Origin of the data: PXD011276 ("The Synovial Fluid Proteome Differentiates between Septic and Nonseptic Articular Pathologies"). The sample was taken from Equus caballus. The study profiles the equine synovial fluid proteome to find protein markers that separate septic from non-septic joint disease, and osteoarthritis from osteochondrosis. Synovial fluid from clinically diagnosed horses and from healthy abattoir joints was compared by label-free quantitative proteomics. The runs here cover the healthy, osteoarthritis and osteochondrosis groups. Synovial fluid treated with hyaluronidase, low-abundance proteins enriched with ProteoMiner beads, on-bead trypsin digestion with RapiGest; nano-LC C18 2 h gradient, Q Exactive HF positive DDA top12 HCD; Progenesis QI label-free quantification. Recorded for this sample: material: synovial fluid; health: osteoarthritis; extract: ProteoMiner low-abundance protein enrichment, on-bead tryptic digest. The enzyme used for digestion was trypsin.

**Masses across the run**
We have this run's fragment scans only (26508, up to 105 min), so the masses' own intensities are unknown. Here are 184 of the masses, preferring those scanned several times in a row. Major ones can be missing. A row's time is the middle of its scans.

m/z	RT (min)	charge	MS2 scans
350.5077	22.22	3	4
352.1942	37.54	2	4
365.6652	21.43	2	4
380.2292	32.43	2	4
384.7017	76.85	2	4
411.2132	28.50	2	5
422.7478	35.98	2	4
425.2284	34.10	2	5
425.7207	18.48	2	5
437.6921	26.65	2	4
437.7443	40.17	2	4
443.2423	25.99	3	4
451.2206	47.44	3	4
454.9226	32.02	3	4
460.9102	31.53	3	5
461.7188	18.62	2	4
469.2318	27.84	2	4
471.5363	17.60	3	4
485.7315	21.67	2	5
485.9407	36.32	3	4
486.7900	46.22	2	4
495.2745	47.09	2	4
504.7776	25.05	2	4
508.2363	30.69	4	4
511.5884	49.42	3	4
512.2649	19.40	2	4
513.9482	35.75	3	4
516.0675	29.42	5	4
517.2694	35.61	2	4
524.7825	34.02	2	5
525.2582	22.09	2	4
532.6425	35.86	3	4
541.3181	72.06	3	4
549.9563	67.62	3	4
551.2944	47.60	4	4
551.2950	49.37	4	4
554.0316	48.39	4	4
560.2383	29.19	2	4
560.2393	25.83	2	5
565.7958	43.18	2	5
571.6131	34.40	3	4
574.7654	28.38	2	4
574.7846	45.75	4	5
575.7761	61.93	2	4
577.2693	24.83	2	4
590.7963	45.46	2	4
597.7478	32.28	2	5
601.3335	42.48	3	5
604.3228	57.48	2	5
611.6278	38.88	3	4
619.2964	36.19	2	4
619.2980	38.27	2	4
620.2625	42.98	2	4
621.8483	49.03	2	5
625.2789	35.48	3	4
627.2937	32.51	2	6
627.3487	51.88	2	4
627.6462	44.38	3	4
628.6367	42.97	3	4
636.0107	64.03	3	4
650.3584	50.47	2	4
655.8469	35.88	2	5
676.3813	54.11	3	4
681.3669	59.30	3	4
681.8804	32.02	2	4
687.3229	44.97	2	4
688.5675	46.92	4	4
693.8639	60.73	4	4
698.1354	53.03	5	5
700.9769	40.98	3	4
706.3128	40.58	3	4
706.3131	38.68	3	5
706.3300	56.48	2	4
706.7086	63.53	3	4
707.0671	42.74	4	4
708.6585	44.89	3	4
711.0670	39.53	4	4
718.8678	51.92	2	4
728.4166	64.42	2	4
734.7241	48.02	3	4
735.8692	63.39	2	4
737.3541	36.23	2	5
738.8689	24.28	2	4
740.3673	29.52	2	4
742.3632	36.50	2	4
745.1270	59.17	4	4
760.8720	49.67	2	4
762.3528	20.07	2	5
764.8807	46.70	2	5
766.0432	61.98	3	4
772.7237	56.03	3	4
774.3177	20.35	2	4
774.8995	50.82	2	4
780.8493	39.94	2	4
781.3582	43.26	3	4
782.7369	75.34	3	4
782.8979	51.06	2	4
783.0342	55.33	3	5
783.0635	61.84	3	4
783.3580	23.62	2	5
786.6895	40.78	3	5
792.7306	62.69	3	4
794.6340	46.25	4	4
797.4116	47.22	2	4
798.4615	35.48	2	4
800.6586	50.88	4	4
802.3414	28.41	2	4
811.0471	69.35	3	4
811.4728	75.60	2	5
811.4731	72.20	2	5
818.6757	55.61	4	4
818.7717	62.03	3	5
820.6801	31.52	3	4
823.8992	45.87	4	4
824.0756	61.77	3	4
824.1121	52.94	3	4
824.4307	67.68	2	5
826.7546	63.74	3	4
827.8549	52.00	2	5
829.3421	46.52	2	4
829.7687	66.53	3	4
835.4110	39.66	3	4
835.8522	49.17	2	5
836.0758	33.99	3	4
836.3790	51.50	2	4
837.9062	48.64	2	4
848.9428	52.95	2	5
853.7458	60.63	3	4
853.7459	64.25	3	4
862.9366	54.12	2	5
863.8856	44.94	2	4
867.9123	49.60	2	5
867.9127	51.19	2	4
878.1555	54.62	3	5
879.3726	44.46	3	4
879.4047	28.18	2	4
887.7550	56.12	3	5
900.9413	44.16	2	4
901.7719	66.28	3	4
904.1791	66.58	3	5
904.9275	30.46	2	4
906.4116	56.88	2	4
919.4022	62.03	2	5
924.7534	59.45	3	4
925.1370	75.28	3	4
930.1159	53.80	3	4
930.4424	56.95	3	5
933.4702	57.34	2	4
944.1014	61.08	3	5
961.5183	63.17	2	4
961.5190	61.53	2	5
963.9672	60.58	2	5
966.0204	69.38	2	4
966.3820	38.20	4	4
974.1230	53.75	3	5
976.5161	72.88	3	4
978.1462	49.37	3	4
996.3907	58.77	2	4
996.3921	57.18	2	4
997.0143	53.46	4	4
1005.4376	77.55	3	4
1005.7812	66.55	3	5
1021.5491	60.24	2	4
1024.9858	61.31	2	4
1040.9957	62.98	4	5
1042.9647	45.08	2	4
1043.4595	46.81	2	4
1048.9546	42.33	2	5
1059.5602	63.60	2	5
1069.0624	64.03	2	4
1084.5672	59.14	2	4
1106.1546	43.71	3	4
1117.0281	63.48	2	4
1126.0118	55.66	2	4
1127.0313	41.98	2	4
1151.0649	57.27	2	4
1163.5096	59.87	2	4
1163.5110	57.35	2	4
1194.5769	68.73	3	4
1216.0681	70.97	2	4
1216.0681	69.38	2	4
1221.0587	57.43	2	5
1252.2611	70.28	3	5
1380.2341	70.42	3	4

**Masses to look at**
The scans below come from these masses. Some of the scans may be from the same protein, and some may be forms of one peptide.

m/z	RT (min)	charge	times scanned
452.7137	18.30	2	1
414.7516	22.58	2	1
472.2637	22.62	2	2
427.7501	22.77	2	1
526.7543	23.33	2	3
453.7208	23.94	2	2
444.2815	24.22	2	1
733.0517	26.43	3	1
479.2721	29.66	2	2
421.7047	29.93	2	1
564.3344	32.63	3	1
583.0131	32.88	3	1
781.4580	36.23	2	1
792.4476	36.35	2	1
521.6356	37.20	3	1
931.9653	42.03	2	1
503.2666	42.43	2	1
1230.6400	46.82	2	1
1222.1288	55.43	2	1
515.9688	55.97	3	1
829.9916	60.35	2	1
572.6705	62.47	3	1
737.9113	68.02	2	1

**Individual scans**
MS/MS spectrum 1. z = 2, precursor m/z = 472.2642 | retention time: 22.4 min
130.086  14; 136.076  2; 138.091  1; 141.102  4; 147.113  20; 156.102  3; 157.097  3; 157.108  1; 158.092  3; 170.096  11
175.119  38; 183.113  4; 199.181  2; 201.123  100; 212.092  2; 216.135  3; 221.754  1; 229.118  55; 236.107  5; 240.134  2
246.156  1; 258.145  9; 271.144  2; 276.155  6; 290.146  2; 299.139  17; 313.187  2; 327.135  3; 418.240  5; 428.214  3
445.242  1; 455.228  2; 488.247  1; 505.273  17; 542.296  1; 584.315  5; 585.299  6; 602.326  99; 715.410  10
Putative IDs: {"DLLPSKDR": 0.99}
Protein: Fibrinogen alpha chain (FGA, A0A3Q2HTG2)
Ion assignments:
mz,ion
157.108,y1-H2O
158.092,y1-NH3
175.119,y1
201.123,a2
216.135,internal SK
229.118,b2
290.146,y2
313.187,internal PSK
418.240,y3
428.214,internal PSKD
488.247,y4-NH3
505.273,y4
584.315,y5-H2O
585.299,y5-NH3
602.326,y5
715.410,y6

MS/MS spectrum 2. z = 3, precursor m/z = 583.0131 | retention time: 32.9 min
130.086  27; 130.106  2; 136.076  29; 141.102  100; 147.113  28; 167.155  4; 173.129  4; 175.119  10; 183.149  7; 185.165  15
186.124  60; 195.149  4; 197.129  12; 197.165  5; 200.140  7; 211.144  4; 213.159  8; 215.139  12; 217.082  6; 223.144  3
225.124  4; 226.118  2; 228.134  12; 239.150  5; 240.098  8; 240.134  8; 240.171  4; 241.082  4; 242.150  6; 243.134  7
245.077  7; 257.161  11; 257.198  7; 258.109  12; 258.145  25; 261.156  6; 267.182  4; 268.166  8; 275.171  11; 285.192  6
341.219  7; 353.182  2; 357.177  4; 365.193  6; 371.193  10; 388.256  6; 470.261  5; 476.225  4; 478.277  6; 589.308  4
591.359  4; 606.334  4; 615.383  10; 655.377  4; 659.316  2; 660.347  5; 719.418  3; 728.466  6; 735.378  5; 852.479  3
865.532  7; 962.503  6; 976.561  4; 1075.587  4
Putative IDs: {"(+57.02)-KVIEQVQHINLLQK": 0.80, "K(+57.02)VIEQVQHINLLQK": 0.10}
Protein: Fibrinogen alpha chain (FGA, A0A3Q2HTG2)
Ion assignments, assuming the first:
mz,ion
130.086,y1-NH3
147.113,y1
186.124,b1
257.161,y2-H2O
257.198,a2
258.145,y2-NH3
267.182,b2-H2O
268.166,b2-NH3
275.171,y2
285.192,b2
341.219,internal INL
353.182,internal IEQ-H2O
357.177,internal EQV
365.193,internal VQH
371.193,internal IEQ
388.256,y3
470.261,internal VIEQ
478.277,internal VQHI
615.383,y5
655.377,b5
728.466,y6
865.532,y7
976.561,y8-NH3

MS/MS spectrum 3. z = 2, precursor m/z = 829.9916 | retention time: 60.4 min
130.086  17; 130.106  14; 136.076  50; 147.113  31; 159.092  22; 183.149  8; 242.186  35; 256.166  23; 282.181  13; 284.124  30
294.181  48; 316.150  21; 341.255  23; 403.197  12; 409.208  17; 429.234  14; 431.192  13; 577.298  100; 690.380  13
Putative IDs: {"LKVSLLSDLLPADFK": 0.99}
Protein: Fibrinogen alpha chain (FGA, A0A3Q2HTG2)
Ion assignments:
mz,ion
130.086,y1-NH3
147.113,y1
242.186,b2
282.181,internal LPA
284.124,internal PAD
294.181,y2
316.150,internal LSD
341.255,b3
409.208,y3
429.234,internal LLSD
431.192,internal PADF
577.298,y5
690.380,y6

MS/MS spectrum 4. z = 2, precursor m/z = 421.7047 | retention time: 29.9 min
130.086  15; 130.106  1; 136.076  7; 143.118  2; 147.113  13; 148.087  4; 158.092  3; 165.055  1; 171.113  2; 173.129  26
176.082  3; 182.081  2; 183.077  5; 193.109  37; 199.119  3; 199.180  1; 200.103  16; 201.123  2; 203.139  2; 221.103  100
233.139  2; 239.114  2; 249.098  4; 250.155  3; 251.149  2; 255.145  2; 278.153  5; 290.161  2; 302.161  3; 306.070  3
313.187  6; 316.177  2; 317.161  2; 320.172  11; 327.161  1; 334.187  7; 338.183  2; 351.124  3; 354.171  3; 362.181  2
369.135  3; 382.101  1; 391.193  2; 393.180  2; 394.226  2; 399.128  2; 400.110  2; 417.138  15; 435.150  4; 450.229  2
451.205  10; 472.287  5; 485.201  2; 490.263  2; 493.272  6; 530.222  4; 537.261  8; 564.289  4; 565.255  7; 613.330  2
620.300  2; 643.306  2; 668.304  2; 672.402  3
Putative IDs: {"AQLIDMK, carrying an aluminium ion in place of three protons (+23.958 Da) at an undetermined site": 0.90}
Protein: Fibrinogen alpha chain (FGA, A0A3Q2HTG2)
Ion assignments:
mz,ion
130.086,y1-NH3
147.113,y1
183.077,b2-NH3
200.103,b2
278.153,y2
313.187,b3
399.128,y3-H2O
400.110,y3-NH3
417.138,y3
530.222,y4
537.261,a5
565.255,b5
643.306,y5

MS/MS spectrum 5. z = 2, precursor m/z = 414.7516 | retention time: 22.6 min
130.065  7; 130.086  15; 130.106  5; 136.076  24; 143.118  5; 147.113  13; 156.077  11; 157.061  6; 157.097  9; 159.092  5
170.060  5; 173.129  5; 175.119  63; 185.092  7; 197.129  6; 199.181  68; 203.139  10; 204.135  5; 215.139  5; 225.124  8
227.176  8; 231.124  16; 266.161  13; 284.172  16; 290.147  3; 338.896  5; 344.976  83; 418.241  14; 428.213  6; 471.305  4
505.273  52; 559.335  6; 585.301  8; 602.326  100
Relative to scan 1, this peptide measures about 115.03 Da lighter. Shared peaks include scan 1's y1, y2, y3, y4 and y5.
Putative IDs: {"LLPSKDR": 0.99}
Protein: Fibrinogen alpha chain (FGA, A0A3Q2HTG2)
Ion assignments:
mz,ion
157.097,internal PS-CO
175.119,y1
185.092,internal PS
199.181,a2
227.176,b2
290.147,y2
418.241,y3
428.213,internal PSKD
505.273,y4
585.301,y5-NH3
602.326,y5

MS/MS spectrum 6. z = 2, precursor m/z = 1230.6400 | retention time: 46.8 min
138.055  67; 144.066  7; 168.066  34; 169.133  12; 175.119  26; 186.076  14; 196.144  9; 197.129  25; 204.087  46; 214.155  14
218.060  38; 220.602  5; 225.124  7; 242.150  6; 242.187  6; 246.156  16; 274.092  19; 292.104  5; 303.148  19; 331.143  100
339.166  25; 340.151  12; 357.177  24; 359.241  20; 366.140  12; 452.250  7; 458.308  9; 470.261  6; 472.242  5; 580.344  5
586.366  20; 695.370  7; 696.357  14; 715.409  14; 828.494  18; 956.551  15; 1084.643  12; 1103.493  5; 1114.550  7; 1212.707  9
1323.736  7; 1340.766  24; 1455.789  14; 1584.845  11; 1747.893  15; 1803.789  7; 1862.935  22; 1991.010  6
Putative IDs: {"QIDLKDYEDQQKQLEQVIAR": 0.99}
Protein: Fibrinogen alpha chain (FGA, A0A3Q2HTG2)
Ion assignments:
mz,ion
175.119,y1
214.155,a2
225.124,b2-NH3
242.150,b2
242.187,internal LK
246.156,y2
339.166,b3-H2O
340.151,b3-NH3
357.177,b3
359.241,y3
452.250,b4-H2O
458.308,y4
470.261,b4
472.242,internal DLKD
580.344,b5-H2O
586.366,y5
695.370,b6-H2O
696.357,b6-NH3
715.409,y6
828.494,y7
956.551,y8
1084.643,y9
1103.493,b9-NH3
1212.707,y10
1323.736,y11-NH3
1340.766,y11
1455.789,y12
1584.845,y13
1747.893,y14
1862.935,y15
1991.010,y16

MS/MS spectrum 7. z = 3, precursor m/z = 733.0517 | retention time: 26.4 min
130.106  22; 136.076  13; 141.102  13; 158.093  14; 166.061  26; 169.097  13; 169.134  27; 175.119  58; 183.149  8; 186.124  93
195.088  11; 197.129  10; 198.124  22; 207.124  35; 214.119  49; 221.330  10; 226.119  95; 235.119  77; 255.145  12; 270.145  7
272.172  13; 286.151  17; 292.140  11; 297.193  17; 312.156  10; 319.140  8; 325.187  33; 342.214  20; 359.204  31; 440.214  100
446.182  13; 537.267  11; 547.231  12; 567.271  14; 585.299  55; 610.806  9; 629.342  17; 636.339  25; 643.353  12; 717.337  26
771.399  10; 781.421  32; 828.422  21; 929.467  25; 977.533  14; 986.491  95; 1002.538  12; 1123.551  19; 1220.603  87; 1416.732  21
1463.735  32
Putative IDs: {"(+57.02)-VGKPQVDPVPHGTGSVPESPR": 0.75}
Protein: Fibrinogen alpha chain (FGA, A0A3Q2HTG2), if the peptide is right
Ion assignments:
mz,ion
158.093,y1-NH3
169.134,internal PV-CO
175.119,y1
186.124,a2
195.088,internal HG
197.129,internal PV
198.124,internal PQ-CO
207.124,internal PH-CO
214.119,b2
226.119,internal PQ
235.119,internal PH
255.145,y2-NH3
272.172,y2
292.140,internal PHG
312.156,internal VDP
325.187,b3-NH3
342.214,b3
359.204,y3
440.214,internal PQVD
537.267,internal PQVDP
585.299,y5
610.806,y12++
636.339,internal PQVDPV
771.399,y7
781.421,b7
828.422,y8
929.467,y9
986.491,y10
1123.551,y11
1220.603,y12
1416.732,y14

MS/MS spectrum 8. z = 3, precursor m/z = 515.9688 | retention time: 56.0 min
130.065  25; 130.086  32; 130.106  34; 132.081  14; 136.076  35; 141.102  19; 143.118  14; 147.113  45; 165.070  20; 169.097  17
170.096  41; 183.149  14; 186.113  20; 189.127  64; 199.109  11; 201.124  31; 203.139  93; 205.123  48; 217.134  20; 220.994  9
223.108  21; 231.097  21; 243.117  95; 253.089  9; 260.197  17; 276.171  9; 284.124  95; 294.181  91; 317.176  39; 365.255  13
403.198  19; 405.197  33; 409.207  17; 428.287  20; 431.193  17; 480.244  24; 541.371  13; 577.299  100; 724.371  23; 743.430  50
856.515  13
Against scan 3, this peptide measures about 113.08 Da lighter. Recurring here: that scan's y1, y2, y3 and y5.
Putative IDs: {"KVSLLSDLLPADFK": 0.99}
Protein: Fibrinogen alpha chain (FGA, A0A3Q2HTG2)
Ion assignments:
mz,ion
130.086,y1-NH3
147.113,y1
276.171,y2-H2O
284.124,internal PAD
294.181,y2
409.207,y3
428.287,b4
431.193,internal PADF
480.244,y4
541.371,b5
577.299,y5
743.430,b7
856.515,b8

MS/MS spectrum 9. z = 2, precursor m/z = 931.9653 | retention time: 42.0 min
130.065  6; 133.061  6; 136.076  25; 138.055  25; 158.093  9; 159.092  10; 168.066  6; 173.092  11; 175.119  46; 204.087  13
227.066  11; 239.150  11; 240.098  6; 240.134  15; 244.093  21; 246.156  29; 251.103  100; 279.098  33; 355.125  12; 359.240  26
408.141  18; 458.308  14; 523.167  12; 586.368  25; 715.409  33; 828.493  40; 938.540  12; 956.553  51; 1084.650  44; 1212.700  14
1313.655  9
Relative to scan 6, the neutral mass is about 597.35 Da lighter. Shared peaks include scan 6's y3, y4, y5, y6, y7, y8, y9 and y10.
Putative IDs: {"DYEDQQKQLEQVIAR": 0.99}
Protein: Fibrinogen alpha chain (FGA, A0A3Q2HTG2)
Ion assignments:
mz,ion
136.076,imm Y
158.093,y1-NH3
175.119,y1
244.093,internal DQ
246.156,y2
251.103,a2
279.098,b2
359.240,y3
408.141,b3
458.308,y4
523.167,b4
586.368,y5
715.409,y6
828.493,y7
938.540,y8-H2O
956.553,y8
1084.650,y9
1212.700,y10

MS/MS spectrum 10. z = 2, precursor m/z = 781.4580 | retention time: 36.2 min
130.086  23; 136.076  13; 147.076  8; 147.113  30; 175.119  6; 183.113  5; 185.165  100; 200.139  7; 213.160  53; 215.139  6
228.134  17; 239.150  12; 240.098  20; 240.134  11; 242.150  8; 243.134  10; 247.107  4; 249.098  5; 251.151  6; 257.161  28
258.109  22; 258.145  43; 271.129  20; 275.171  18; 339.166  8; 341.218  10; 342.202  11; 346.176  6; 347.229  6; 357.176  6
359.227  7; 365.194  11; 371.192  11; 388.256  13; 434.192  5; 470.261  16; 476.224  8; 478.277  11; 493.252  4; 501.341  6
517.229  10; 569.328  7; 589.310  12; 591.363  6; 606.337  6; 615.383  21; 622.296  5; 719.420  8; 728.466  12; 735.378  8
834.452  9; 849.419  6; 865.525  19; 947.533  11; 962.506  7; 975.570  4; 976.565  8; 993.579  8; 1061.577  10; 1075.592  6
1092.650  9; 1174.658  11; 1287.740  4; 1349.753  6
Putative IDs: {"VIEQVQHINLLQK": 0.99}
Protein: Fibrinogen alpha chain (FGA, A0A3Q2HTG2)
Ion assignments:
mz,ion
130.086,y1-NH3
147.113,y1
185.165,a2
200.139,internal QV-CO
213.160,b2
215.139,internal IE-CO
228.134,internal QV
240.098,internal EQ-H2O
242.150,internal LQ
243.134,internal IE
251.151,internal HI
257.161,y2-H2O
258.109,internal EQ
258.145,y2-NH3
275.171,y2
339.166,internal EQV-H2O
341.218,internal INL
342.202,b3
357.176,internal EQV
365.194,internal VQH
371.192,internal IEQ
388.256,y3
470.261,b4
478.277,internal VQHI
493.252,internal QVQH
501.341,y4
569.328,b5
615.383,y5
728.466,y6
834.452,b7
865.525,y7
947.533,b8
976.565,y8-NH3
993.579,y8
1061.577,b9
1092.650,y9
1174.658,b10
1287.740,b11
1349.753,y11

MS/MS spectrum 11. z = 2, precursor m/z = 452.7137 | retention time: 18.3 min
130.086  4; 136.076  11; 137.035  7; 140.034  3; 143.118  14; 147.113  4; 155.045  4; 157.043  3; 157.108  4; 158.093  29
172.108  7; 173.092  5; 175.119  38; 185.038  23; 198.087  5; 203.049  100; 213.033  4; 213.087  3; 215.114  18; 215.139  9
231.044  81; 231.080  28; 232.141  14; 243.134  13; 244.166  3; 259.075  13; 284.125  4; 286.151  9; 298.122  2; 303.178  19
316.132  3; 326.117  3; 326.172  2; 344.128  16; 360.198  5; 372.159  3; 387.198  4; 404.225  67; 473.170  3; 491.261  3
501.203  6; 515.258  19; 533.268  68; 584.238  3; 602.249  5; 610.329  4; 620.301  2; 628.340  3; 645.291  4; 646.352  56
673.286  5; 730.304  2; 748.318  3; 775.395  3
Putative IDs: {"M(+15.99)E(-18.01)LETAGR": 0.90}
Protein: Fibrinogen alpha chain (FGA, A0A3Q2HTG2)
Ion assignments:
mz,ion
157.108,y1-H2O
158.093,y1-NH3
173.092,internal TA
175.119,y1
215.114,y2-NH3
215.139,internal LE-CO
231.080,a2
232.141,y2
243.134,internal LE
259.075,b2
286.151,y3-NH3
303.178,y3
372.159,b3
387.198,y4-NH3
404.225,y4
501.203,b4
515.258,y5-H2O
533.268,y5
584.238,b5-H2O
602.249,b5
628.340,y6-H2O
645.291,a6
646.352,y6
673.286,b6
730.304,b7

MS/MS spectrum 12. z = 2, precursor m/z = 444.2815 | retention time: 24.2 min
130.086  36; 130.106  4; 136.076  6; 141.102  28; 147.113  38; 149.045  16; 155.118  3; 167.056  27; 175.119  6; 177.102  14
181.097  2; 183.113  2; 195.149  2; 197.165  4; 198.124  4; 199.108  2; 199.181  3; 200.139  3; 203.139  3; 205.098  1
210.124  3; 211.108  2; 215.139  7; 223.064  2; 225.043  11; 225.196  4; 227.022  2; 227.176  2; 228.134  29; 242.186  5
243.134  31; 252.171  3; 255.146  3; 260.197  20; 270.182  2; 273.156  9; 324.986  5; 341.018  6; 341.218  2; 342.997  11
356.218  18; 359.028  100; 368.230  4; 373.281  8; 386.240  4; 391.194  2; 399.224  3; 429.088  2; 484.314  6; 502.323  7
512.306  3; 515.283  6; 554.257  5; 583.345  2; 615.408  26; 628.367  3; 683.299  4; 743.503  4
Putative IDs: {"(+57.02)-SKIEILK": 0.90}
Protein: Fibrinogen alpha chain (FGA, A0A3Q2HTG2)
Ion assignments:
mz,ion
130.086,y1-NH3
147.113,y1
242.186,y2-H2O
255.146,b2-H2O
260.197,y2
273.156,b2
356.218,internal IEI
368.230,b3-H2O
373.281,y3
386.240,b3
484.314,y4-H2O
502.323,y4
515.283,b4
615.408,y5
628.367,b5
743.503,y6

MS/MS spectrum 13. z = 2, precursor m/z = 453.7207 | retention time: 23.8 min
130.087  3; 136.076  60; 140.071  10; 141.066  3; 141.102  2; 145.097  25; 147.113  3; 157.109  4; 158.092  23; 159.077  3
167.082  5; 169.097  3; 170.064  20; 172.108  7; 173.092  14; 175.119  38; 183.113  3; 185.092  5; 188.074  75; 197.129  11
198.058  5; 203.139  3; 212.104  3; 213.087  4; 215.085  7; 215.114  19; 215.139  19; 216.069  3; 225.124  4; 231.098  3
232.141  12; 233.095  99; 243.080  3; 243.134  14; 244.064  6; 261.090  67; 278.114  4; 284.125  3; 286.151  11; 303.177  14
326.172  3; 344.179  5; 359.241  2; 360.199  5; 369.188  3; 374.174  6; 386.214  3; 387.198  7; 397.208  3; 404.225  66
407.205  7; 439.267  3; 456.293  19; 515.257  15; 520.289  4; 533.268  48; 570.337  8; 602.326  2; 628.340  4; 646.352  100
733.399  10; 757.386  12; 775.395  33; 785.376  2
Compared with scan 11, the neutral mass is about 2.01 Da heavier. Shared peaks include scan 11's y1, y2, y3, y4, y5 and y6. Shifted by that mass: scan 11's b2 to 261.090, b3 to 374.174.
Putative IDs: {"MELETAGR": 0.99}
Protein: Fibrinogen alpha chain (FGA, A0A3Q2HTG2)
Ion assignments:
mz,ion
145.097,internal TA-CO
157.109,y1-H2O
158.092,y1-NH3
173.092,internal TA
175.119,y1
213.087,internal ET-H2O
215.114,y2-NH3
215.139,internal EL-CO
225.124,internal EL-H2O
231.098,internal ET
232.141,y2
233.095,a2
243.080,b2-H2O
243.134,internal EL
261.090,b2
286.151,y3-NH3
303.177,y3
326.172,internal LET-H2O
344.179,internal LET
374.174,b3
386.214,y4-H2O
387.198,y4-NH3
404.225,y4
515.257,y5-H2O
533.268,y5
628.340,y6-H2O
646.352,y6
757.386,y7-H2O
775.395,y7

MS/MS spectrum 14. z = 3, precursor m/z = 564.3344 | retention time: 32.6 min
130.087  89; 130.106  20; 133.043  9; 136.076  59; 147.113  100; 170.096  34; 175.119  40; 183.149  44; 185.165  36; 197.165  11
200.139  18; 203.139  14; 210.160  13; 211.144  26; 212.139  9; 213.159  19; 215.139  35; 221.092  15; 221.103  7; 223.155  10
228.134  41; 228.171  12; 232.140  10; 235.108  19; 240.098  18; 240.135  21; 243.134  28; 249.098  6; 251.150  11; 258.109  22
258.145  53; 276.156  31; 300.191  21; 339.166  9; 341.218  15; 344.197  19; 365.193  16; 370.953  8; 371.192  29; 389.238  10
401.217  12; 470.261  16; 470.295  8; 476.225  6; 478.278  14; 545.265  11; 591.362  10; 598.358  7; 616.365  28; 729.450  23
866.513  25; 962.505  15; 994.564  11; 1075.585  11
Putative IDs: {"KVIEQVQHINLLQ(+0.98)K": 0.99}
Protein: Fibrinogen alpha chain (FGA, A0A3Q2HTG2)
Ion assignments:
mz,ion
130.087,y1-NH3
147.113,y1
210.160,b2-H2O
211.144,b2-NH3
228.171,b2
258.145,y2-H2O
276.156,y2
341.218,internal INL
365.193,internal VQH
371.192,internal IEQ
389.238,y3
470.261,internal VIEQ
470.295,b4
478.278,internal VQHI
598.358,b5
616.365,y5
729.450,y6
866.513,y7
994.564,y8

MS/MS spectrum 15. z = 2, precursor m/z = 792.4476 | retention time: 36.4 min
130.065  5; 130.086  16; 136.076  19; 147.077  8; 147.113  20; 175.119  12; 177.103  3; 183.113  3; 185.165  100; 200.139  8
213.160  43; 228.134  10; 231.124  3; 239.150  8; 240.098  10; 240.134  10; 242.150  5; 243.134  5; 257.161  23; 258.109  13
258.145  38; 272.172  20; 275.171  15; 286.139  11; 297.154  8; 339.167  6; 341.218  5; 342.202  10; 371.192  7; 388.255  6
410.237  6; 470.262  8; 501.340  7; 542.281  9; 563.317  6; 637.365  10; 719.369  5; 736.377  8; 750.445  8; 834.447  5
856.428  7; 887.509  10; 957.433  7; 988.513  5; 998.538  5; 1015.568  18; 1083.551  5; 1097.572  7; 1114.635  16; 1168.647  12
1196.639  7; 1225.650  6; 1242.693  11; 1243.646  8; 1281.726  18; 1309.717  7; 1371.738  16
Putative IDs: none found

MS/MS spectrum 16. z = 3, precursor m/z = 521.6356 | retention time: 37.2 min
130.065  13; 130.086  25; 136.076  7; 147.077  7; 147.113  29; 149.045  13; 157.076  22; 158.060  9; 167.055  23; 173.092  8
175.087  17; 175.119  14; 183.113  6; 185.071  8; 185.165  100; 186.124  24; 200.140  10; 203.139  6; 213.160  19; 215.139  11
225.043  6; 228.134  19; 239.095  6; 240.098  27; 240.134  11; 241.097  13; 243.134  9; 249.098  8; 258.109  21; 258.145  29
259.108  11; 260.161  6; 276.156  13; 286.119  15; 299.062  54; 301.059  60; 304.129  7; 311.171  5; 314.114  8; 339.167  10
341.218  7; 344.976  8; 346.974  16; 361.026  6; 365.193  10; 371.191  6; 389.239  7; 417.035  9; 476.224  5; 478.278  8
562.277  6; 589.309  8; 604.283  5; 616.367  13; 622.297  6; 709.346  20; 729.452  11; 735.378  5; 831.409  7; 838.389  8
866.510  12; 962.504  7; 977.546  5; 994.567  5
Relative to scan 10, the neutral mass is about 0.98 Da heavier. Shared peaks include that scan's b2 and y1. Shifted by that mass: scan 10's y2 to 276.156, y3 to 389.239, y5 to 616.367, y6 to 729.452, y7 to 866.510.
Putative IDs: {"VIEQVQHINLLQ(+0.98)K": 0.98}
Protein: Fibrinogen alpha chain (FGA, A0A3Q2HTG2)
Ion assignments:
mz,ion
130.086,y1-NH3
147.113,y1
185.165,a2
213.160,b2
258.145,y2-H2O
276.156,y2
341.218,internal INL
365.193,internal VQH
371.191,internal IEQ
389.239,y3
478.278,internal VQHI
616.367,y5
729.452,y6
866.510,y7
977.546,y8-NH3
994.567,y8

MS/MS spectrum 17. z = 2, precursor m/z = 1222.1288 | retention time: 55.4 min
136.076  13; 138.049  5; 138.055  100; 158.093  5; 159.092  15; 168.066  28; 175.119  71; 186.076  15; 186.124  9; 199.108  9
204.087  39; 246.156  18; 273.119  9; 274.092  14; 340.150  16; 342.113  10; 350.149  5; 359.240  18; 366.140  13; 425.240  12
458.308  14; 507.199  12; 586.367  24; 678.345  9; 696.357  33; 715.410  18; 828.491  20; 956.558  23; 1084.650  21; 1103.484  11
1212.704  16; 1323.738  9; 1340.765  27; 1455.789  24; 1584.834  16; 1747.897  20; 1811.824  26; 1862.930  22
Compared with scan 6, this peptide measures about 17.02 Da lighter. Recurring here: scan 6's y8, y9, y10, y11, y12, y13, y14 and y15. Shifted by that mass: scan 6's b3 to 340.150.
Putative IDs: {"(-17.03)-QIDLKDYEDQQKQLEQVIAR": 0.99}
Protein: Fibrinogen alpha chain (FGA, A0A3Q2HTG2)
Ion assignments:
mz,ion
136.076,imm Y
158.093,y1-NH3
175.119,y1
246.156,y2
340.150,b3
359.240,y3
458.308,y4
586.367,y5
678.345,b6-H2O
696.357,b6
715.410,y6
828.491,y7
956.558,y8
1084.650,y9
1103.484,b9
1212.704,y10
1323.738,y11-NH3
1340.765,y11
1455.789,y12
1584.834,y13
1747.897,y14
1862.930,y15

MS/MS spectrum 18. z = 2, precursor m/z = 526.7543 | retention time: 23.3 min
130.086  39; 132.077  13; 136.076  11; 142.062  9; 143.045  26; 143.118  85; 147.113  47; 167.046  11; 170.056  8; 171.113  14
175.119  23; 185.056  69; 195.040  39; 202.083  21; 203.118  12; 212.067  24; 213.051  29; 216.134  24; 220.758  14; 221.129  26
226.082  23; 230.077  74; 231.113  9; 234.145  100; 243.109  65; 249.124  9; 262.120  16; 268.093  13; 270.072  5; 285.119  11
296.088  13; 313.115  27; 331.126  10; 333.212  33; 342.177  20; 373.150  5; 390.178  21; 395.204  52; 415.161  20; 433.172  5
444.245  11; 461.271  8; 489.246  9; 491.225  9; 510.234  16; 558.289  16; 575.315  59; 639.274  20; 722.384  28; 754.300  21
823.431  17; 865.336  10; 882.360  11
Putative IDs: {"DNTFNQVSK": 0.99}
Protein: Fibrinogen alpha chain (FGA, A0A3Q2HTG2)
Ion assignments:
mz,ion
130.086,y1-NH3
147.113,y1
202.083,a2
212.067,b2-H2O
213.051,b2-NH3
216.134,y2-H2O
221.129,internal TF-CO
230.077,b2
231.113,internal TF-H2O
234.145,y2
243.109,internal NQ
249.124,internal TF
262.120,internal FN
313.115,b3-H2O
331.126,b3
333.212,y3
342.177,internal NQV
390.178,internal FNQ
444.245,y4-NH3
461.271,y4
489.246,internal FNQV
491.225,internal TFNQ
558.289,y5-NH3
575.315,y5
722.384,y6
823.431,y7

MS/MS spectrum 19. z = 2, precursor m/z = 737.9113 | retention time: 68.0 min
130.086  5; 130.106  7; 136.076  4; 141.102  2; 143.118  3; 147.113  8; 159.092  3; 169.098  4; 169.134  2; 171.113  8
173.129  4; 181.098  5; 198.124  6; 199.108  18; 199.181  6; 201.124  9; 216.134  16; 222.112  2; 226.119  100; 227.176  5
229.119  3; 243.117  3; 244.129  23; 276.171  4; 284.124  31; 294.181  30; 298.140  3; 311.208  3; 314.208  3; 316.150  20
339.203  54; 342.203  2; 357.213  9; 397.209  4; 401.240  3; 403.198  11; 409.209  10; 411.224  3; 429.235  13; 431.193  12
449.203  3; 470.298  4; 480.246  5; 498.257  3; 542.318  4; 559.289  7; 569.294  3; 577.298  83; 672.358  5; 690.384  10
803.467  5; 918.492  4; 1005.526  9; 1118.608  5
Relative to scan 8, the neutral mass is about 71.08 Da lighter. Shared peaks include that scan's y1, y2, y3, y4 and y5. Moved by the same mass: that scan's b4 to 357.213 (b3 here), b5 to 470.298 (b4 here), b7 to 672.358 (b6 here).
Putative IDs: {"(+57.02)-VSLLSDLLPADFK": 0.75}
Protein: Fibrinogen alpha chain (FGA, A0A3Q2HTG2), if the peptide is right
Ion assignments:
mz,ion
130.086,y1-NH3
141.102,internal PA-CO
147.113,y1
169.098,internal PA
173.129,internal SL-CO
199.181,internal LL-CO
201.124,internal SL
216.134,a2
226.119,b2-H2O
227.176,internal LL
229.119,internal DL
244.129,b2
276.171,y2-H2O
284.124,internal PAD
294.181,y2
298.140,internal LSD-H2O
314.208,internal SLL
316.150,internal LSD
339.203,b3-H2O
342.203,internal DLL
357.213,b3
397.209,internal LPAD
401.240,internal SLLS
409.209,y3
429.235,internal LLSD
431.193,internal PADF
470.298,b4
480.246,y4
559.289,y5-H2O
577.298,y5
672.358,b6
690.384,y6
803.467,y7
918.492,y8
1005.526,y9
1118.608,y10

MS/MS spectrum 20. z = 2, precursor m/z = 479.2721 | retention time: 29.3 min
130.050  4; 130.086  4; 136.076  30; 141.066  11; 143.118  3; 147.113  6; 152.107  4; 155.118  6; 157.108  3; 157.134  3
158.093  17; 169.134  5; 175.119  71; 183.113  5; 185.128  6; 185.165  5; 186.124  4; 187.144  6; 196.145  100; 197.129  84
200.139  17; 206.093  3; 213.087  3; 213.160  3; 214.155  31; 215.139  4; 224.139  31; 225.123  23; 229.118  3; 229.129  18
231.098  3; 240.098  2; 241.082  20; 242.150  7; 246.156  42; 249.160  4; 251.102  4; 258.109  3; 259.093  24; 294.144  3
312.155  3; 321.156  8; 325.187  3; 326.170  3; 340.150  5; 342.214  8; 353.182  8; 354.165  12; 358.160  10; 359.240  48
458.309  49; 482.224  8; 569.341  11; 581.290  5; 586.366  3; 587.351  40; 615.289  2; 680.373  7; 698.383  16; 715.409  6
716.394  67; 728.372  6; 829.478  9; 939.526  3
Compared with scan 9, this peptide measures about 905.39 Da lighter. The peaks in common include that scan's y1, y2, y3 and y4.
Putative IDs: {"QLEQ(+0.98)VIAR": 0.99}
Protein: Fibrinogen alpha chain (FGA, A0A3Q2HTG2)
Ion assignments:
mz,ion
157.108,y1-H2O
157.134,internal IA-CO
158.093,y1-NH3
175.119,y1
185.128,internal IA
185.165,internal VI-CO
213.160,internal VI
214.155,a2
224.139,b2-H2O
225.123,b2-NH3
229.118,internal Q(+0.98)V
229.129,y2-NH3
231.098,internal EQ(+0.98)-CO
241.082,internal EQ(+0.98)-H2O
242.150,b2
246.156,y2
259.093,internal EQ(+0.98)
340.150,internal EQ(+0.98)V-H2O
342.214,y3-NH3
353.182,b3-H2O
354.165,b3-NH3
358.160,internal EQ(+0.98)V
359.240,y3
458.309,y4
482.224,b4-H2O
581.290,b5-H2O
587.351,y5
698.383,y6-H2O
716.394,y6
829.478,y7

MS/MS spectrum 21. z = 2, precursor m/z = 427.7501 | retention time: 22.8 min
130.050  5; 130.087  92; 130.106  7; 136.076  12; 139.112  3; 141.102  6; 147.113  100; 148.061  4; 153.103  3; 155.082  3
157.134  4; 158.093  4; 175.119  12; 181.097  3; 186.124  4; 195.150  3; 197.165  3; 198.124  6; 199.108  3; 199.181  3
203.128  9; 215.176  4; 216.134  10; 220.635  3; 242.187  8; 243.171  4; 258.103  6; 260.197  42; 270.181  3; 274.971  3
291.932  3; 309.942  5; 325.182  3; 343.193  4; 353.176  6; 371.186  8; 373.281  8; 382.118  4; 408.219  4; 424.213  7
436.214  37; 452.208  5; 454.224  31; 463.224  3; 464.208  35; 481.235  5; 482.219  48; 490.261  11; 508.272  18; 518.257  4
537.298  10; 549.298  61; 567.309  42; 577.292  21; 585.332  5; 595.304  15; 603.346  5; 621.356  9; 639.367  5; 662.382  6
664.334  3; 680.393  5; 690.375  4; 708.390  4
Against scan 12, this peptide measures about 33.06 Da lighter. The peaks in common include that scan's y1, y2 and y3. Shifted by that mass: scan 12's b4 to 482.219, b5 to 595.304.
Putative IDs: {"SKIEILK + an aluminium ion in place of three protons (+23.958 Da) (site open)": 0.90}
Protein: Fibrinogen alpha chain (FGA, A0A3Q2HTG2)
Ion assignments:
mz,ion
130.087,y1-NH3
147.113,y1
198.124,b2-H2O
199.108,b2-NH3
216.134,b2
242.187,y2-H2O
243.171,y2-NH3
260.197,y2
373.281,y3
454.224,a4
464.208,b4-H2O
482.219,b4
508.272,y4-H2O
567.309,a5
577.292,b5-H2O
595.304,b5
621.356,y5-H2O
639.367,y5
680.393,a6
690.375,b6-H2O
708.390,b6

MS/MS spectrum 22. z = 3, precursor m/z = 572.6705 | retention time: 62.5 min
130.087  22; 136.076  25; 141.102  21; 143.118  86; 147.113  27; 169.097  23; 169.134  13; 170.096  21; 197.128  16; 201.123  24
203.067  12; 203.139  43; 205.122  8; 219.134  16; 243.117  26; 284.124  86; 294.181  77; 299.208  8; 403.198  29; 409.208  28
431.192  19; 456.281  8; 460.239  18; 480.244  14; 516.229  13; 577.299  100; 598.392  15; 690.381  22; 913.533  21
Against scan 3, this peptide measures about 57.02 Da heavier. The peaks in common include scan 3's y1, y2, y3, y5 and y6. Shifted by that mass: scan 3's b2 to 299.208.
Putative IDs: {"(+57.02)-LKVSLLSDLLPADFK": 0.70}
Protein: Fibrinogen alpha chain (FGA, A0A3Q2HTG2), if the peptide is right
Ion assignments:
mz,ion
130.087,y1-NH3
141.102,b2-H2O++
143.118,a1
147.113,y1
169.097,internal PA
201.123,internal SL
203.067,internal SD
284.124,internal PAD
294.181,y2
299.208,b2
409.208,y3
431.192,internal PADF
480.244,y4
577.299,y5
598.392,b5
690.381,y6
913.533,b8

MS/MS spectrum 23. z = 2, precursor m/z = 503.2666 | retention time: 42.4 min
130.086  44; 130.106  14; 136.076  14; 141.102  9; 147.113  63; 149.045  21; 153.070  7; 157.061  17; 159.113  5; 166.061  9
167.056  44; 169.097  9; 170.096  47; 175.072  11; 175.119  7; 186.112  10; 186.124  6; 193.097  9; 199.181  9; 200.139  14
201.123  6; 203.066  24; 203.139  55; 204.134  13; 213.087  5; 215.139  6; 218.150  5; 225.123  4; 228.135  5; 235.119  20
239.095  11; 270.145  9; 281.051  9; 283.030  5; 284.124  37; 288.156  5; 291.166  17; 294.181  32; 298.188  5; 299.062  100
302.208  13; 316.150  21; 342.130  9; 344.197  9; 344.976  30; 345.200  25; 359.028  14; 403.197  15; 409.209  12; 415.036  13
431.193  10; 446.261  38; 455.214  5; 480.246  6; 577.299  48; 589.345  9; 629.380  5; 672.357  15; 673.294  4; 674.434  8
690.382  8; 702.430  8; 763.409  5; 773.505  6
Relative to scan 8, this peptide measures about 540.37 Da lighter. The peaks in common include that scan's y1, y2, y3, y4 and y5. Shifted by that mass: scan 8's b7 to 203.066 (b2 here), b8 to 316.150 (b3 here).
Putative IDs: {"SDLLPADFK": 0.99}
Protein: Fibrinogen alpha chain (FGA, A0A3Q2HTG2)
Ion assignments:
mz,ion
130.086,y1-NH3
147.113,y1
175.072,a2
203.066,b2
284.124,internal PAD
288.156,a3
294.181,y2
316.150,b3
409.209,y3
431.193,internal PADF
480.246,y4
577.299,y5
690.382,y6

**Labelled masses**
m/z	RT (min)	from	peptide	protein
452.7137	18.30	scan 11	M(+15.99)E(-18.01)LETAGR	FGA
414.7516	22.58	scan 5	LLPSKDR	FGA
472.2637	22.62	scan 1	DLLPSKDR	FGA
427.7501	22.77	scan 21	SKIEILK + an aluminium ion in place of three protons (+23.958 Da) (site open)	FGA
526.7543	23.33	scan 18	DNTFNQVSK	FGA
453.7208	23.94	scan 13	MELETAGR	FGA
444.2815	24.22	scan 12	(+57.02)-SKIEILK	FGA
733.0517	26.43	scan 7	(+57.02)-VGKPQVDPVPHGTGSVPESPR (uncertain)	FGA, if the peptide is right
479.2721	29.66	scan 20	QLEQ(+0.98)VIAR	FGA
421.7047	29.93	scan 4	AQLIDMK, carrying an aluminium ion in place of three protons (+23.958 Da) at an undetermined site	FGA
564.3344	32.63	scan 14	KVIEQVQHINLLQ(+0.98)K	FGA
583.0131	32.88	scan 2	(+57.02)-KVIEQVQHINLLQK (site uncertain)	FGA
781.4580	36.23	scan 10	VIEQVQHINLLQK	FGA
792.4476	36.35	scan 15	unlabelled	-
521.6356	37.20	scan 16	VIEQVQHINLLQ(+0.98)K	FGA
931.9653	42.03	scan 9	DYEDQQKQLEQVIAR	FGA
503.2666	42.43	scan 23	SDLLPADFK	FGA
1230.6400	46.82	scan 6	QIDLKDYEDQQKQLEQVIAR	FGA
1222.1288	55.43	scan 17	(-17.03)-QIDLKDYEDQQKQLEQVIAR	FGA
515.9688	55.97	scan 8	KVSLLSDLLPADFK	FGA
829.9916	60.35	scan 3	LKVSLLSDLLPADFK	FGA
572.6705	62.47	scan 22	(+57.02)-LKVSLLSDLLPADFK (uncertain)	FGA, if the peptide is right
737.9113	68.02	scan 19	(+57.02)-VSLLSDLLPADFK (uncertain)	FGA, if the peptide is right

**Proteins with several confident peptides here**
- Scans 1, 2, 3, 4, 5, 6, 8, 9, 10, 11, 12, 13, 14, 16, 17, 18, 20, 21 and 23: 14 peptides of Fibrinogen alpha chain (FGA, A0A3Q2HTG2). These scans cover residues 121-129, 133-139, 141-154, 158-164, 188-215, 221-235 and 256-263 of its 733 residues. Scans 7, 19 and 22 may belong here too.